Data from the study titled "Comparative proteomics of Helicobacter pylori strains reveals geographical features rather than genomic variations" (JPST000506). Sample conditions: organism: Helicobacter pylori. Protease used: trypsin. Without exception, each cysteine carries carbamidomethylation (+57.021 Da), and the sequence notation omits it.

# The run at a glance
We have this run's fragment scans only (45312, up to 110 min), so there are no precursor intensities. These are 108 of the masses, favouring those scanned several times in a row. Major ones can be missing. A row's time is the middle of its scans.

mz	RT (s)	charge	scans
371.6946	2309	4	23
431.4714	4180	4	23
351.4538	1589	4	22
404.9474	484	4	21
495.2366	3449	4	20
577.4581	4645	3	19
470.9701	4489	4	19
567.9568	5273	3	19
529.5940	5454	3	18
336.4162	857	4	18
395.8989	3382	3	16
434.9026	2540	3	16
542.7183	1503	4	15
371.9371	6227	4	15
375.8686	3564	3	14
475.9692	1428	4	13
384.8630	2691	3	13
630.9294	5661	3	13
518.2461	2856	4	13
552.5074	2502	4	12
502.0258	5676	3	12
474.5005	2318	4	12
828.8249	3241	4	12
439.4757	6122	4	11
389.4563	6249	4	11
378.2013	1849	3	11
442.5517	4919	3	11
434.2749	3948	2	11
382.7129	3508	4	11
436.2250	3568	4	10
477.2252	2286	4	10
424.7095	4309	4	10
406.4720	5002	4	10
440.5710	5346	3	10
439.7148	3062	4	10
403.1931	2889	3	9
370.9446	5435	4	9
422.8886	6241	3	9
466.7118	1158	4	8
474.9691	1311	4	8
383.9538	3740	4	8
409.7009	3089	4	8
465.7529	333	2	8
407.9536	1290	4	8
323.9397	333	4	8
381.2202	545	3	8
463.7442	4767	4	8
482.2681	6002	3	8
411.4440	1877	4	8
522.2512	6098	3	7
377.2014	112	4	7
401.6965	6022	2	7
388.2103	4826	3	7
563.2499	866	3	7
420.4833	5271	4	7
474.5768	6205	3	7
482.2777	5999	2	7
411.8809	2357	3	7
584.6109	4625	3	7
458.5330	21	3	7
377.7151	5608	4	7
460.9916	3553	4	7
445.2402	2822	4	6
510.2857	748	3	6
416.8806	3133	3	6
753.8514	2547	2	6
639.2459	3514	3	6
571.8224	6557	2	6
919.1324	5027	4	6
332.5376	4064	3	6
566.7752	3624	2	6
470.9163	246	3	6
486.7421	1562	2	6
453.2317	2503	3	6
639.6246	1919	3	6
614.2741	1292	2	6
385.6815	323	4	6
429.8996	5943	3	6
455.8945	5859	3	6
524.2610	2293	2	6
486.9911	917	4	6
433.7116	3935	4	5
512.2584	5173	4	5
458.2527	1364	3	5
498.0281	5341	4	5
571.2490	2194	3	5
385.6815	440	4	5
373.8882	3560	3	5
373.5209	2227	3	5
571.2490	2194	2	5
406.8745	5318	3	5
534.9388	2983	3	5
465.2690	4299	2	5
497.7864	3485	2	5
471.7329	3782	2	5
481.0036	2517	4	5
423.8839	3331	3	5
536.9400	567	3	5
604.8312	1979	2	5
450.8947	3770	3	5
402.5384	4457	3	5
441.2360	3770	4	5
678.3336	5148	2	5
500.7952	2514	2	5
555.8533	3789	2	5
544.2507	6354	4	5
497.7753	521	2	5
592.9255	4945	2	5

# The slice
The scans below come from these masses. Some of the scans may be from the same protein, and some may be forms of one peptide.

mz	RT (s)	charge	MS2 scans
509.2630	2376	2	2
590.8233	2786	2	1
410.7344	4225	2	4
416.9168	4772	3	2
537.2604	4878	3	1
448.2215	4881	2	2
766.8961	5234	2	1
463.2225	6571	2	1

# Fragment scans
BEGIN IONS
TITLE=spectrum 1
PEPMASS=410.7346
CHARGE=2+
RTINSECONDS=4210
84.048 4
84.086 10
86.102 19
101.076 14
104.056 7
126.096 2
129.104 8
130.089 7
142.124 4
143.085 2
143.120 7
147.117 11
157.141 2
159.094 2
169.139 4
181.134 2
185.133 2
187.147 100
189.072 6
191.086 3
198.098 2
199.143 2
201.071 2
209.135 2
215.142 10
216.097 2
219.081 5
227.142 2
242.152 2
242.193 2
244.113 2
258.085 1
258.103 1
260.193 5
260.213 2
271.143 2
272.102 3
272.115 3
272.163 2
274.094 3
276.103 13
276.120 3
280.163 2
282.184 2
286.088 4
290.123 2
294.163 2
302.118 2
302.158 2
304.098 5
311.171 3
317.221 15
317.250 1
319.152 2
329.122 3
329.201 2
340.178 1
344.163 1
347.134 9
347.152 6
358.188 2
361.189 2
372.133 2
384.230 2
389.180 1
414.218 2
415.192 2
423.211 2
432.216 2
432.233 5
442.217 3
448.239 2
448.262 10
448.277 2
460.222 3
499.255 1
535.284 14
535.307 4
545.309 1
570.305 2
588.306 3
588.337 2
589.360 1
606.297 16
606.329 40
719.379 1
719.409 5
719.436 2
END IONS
Fragment matches: y2 +LK (260.193), y3 +G (317.221), y4 +M (448.262), y5 +S (535.284), y6 +A (606.329), y7 +L (719.409), b2 +TL (215.142), y1-H2O (129.104), y1-NH3 (130.089), y6-H2O (588.306), a2 (187.147), int(SM-CO) (191.086), int(SM-H2O) (201.071), int(SM) (219.081), int(LAS) (272.163), int(SMG) (276.103)
Candidate: TLASMGLK
Confidence: confident
Next best: none
Source protein: 3-oxoacyl-[acyl-carrier-protein] reductase (fabG, A0A7K1P154)

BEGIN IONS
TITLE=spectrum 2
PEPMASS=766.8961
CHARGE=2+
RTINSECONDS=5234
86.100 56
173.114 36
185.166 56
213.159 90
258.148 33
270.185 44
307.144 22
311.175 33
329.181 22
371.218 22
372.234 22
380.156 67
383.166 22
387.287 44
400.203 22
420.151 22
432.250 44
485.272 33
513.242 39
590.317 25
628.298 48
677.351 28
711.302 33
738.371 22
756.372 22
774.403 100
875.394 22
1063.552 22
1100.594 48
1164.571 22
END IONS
Fragment matches: y4 (432.250), y6 +GT (590.317), y7 +S (677.351), y8 +P (774.403), y12 (1164.571), b2 +IV (213.159), b3 +G (270.185), a2 (185.166), int(GVT) (258.148), imm. L/I (86.100)
Candidate: IVGVTAAM[+15.9949]PSGTGLDK
Confidence: probable
Next best: none
Source protein: 1-deoxy-D-xylulose-5-phosphate synthase (dxs, O25121)

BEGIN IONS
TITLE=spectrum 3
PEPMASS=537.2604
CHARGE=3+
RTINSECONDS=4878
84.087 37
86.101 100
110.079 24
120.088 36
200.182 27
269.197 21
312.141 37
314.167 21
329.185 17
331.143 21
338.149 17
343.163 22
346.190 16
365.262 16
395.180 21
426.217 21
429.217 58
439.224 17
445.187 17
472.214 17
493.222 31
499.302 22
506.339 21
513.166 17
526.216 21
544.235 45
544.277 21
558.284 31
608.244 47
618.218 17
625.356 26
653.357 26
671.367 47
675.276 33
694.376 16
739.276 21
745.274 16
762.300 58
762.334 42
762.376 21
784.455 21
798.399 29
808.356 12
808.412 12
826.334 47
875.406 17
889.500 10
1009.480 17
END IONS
Fragment matches: y4 (493.222), y5 +D (608.244), y6 +M (739.276), y7 +S (826.334), b5 (558.284), b6 +L (671.367), b7 +I (784.455), y4-CH4SO (429.217), y8-CH4SO (875.406), b6-H2O (653.357), int(VEN) (343.163)
Candidate: KVENSLISMDM[+15.9949]NGR
Confidence: probable
Next best: none
Source protein: DUF3972 domain-containing protein (C2842_02095, A0AAC8SAL3)

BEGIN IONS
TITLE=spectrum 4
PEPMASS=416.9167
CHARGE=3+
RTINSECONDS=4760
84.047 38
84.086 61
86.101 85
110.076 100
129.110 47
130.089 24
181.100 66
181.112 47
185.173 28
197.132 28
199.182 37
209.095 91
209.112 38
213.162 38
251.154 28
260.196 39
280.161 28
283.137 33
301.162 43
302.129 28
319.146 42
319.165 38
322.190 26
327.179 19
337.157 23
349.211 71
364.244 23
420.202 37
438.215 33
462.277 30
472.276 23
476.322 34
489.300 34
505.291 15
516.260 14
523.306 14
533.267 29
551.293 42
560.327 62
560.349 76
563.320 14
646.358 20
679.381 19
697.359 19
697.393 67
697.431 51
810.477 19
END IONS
Fragment matches: y2 +LK (260.196), y4 +QT (489.300), y5 +A (560.327), y6 +H (697.393), y7 +I (810.477), y8++ +L (462.277), y10++ +PV (560.349), y4-NH3 (472.276), y6-H2O (679.381), b2-H2O (209.095), int(HAQ) (337.157)
Candidate: EPVLIHAQTLK
Confidence: confident
Next best: none
Source protein: 1-deoxy-D-xylulose-5-phosphate synthase (dxs, O25121)

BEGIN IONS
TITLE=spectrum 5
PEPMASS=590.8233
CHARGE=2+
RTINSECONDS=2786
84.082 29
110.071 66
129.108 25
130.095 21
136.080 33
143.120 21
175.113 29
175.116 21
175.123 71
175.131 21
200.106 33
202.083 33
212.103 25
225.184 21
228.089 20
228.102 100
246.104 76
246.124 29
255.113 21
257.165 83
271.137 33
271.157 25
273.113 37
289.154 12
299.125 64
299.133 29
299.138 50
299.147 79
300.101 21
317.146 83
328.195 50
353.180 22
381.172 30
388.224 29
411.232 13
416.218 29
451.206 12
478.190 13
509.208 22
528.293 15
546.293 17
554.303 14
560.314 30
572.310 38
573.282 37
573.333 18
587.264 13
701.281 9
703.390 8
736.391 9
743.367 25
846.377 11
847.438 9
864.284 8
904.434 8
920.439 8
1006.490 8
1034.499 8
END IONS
Fragment matches: nothing assigned
Candidate: no confident match

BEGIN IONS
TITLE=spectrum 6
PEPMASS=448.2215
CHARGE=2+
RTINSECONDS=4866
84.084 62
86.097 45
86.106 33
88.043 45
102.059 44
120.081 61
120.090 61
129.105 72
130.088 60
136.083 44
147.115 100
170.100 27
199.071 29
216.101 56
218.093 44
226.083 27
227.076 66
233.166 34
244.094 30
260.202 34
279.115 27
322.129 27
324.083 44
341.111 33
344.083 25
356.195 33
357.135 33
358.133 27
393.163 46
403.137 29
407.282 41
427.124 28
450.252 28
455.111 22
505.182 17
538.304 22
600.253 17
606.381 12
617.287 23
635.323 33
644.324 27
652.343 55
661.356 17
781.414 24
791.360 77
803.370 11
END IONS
Fragment matches: y1 +K (147.115), y2 +L (260.202), y4 +MF (538.304), y5 +N (652.343), b2 +NE (244.094), b3 +N (358.133), y1-NH3 (130.088), y5-NH3 (635.323), b2-H2O (226.083), b3-NH3 (341.111), a2 (216.101), imm. L/I (86.097), imm. F (120.081)
Candidate: NENMFLK
Confidence: probable
Next best: none
Source protein: DUF3972 domain-containing protein (C2842_02095, A0AAC8SAL3)

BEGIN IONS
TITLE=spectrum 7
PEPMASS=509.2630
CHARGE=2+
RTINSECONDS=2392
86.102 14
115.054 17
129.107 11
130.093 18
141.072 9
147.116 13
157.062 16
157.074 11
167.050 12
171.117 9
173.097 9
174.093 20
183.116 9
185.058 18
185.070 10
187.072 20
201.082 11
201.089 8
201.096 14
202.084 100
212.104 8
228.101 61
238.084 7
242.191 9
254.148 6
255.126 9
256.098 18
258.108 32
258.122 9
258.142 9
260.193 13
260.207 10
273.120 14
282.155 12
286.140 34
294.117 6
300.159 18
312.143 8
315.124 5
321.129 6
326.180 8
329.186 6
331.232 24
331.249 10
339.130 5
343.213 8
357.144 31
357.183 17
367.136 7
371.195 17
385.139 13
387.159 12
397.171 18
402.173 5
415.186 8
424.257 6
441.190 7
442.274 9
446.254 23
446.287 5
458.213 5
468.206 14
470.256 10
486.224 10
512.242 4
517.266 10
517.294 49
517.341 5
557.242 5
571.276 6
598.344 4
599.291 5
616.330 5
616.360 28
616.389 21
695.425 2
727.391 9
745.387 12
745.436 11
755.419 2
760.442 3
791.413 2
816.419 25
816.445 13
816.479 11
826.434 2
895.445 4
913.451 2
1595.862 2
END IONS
Fragment matches: y2 +LK (260.193), y3 +A (331.232), y4 +D (446.254), y5 +A (517.294), y6 +V (616.360), y8 +AE (816.445), b2 +SN (202.084), b3 +A (273.120), y6-H2O (598.344), y7-H2O (727.391), y9-NH3 (913.451), b2-NH3 (185.058), b3-NH3 (256.098), b4-NH3 (385.139), int(ADA) (258.108), int(VAD) (286.140)
Candidate: SNAEVADALK
Confidence: confident
Next best: none
Source protein: 3-oxoacyl-[acyl-carrier-protein] reductase (fabG, A0A7K1P154)

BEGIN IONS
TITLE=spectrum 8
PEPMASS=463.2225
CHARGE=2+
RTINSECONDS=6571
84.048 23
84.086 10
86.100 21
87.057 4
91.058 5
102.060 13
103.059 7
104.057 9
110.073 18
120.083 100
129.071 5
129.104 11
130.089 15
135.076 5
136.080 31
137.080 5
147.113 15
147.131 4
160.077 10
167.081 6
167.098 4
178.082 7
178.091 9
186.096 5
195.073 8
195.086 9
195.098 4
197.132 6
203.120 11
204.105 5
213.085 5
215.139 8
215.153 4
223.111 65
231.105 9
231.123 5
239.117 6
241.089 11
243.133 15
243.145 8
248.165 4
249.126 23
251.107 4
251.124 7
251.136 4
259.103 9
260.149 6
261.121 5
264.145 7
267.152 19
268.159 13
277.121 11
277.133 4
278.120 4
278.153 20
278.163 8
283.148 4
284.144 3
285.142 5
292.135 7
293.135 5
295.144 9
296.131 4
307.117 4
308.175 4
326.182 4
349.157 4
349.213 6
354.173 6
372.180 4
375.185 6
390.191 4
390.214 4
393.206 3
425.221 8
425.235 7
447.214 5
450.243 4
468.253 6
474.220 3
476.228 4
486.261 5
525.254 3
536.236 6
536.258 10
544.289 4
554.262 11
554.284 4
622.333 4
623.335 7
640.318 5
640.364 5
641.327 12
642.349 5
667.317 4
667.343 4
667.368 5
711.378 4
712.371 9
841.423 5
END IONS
Fragment matches: y1 +K (147.113), y2 +M (278.153), y3 +F (425.221), y4 +E (554.262), y5 +I (667.343), b3 +EEI (372.180), y4-H2O (536.258), y6-NH3++ (390.191), b3-H2O (354.173), imm. F (120.083)
Candidate: EEIEFMK
Confidence: probable
Next best: none
Source protein: DUF3972 domain-containing protein (C2842_02095, A0AAC8SAL3)

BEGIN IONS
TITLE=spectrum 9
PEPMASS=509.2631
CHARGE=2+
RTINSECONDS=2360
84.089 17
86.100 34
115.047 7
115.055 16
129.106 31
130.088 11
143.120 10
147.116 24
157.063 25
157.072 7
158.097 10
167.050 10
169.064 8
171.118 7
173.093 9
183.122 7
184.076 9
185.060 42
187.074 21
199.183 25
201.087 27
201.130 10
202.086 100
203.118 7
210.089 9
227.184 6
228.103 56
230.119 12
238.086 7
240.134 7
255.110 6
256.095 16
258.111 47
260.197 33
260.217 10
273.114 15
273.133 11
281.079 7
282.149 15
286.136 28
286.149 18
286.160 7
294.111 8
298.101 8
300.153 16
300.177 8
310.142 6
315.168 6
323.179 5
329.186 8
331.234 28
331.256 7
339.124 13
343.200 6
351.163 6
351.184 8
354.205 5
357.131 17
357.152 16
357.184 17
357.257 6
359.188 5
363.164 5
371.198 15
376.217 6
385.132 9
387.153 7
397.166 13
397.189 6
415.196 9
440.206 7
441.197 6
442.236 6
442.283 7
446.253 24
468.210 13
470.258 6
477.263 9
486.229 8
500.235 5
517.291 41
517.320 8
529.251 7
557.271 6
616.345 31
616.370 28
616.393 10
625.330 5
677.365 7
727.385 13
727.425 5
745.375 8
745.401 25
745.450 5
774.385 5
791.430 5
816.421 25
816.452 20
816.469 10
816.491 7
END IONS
Same precursor as scan 7. Recurring here: that scan's b2, y2, y3, y4, y5, y6 and y8.
Fragment matches: y2 +LK (260.197), y3 +A (331.234), y4 +D (446.253), y5 +A (517.291), y6 +V (616.370), y7 +E (745.401), y8 +A (816.452), b2 +SN (202.086), y1-NH3 (130.088), y6-NH3++ (300.177), y7-H2O (727.385), b3-H2O (255.110), b3-NH3 (256.095), b4-NH3 (385.132), int(ADA) (258.111), int(AEV) (300.153)
Candidate: SNAEVADALK
Confidence: confident
Next best: none
Source protein: 3-oxoacyl-[acyl-carrier-protein] reductase (fabG, A0A7K1P154)

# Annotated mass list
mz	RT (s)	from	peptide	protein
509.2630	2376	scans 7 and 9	SNAEVADALK	fabG
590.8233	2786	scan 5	unknown	-
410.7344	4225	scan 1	TLASMGLK	fabG
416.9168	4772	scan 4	EPVLIHAQTLK	dxs
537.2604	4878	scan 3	KVENSLISMDM[+15.9949]NGR	DUF3972 domain-containing protein (A0AAC8SAL3)
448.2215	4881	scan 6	NENMFLK	DUF3972 domain-containing protein (A0AAC8SAL3)
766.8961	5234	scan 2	IVGVTAAM[+15.9949]PSGTGLDK	dxs
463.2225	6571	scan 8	EEIEFMK	DUF3972 domain-containing protein (A0AAC8SAL3)

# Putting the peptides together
- Scans 1, 7 and 9: 2 peptides of 3-oxoacyl-[acyl-carrier-protein] reductase (fabG, A0A7K1P154). These scans cover residues 24-31 and 38-47 of its 247 residues.
- Scans 2 and 4: 2 peptides of 1-deoxy-D-xylulose-5-phosphate synthase (dxs, O25121). These scans cover residues 264-274 and 329-344 of its 618 residues.
- Scans 3, 6 and 8: 3 peptides of DUF3972 domain-containing protein (C2842_02095, A0AAC8SAL3). These scans cover residues 89-102, 136-142 and 171-177 of its 196 residues.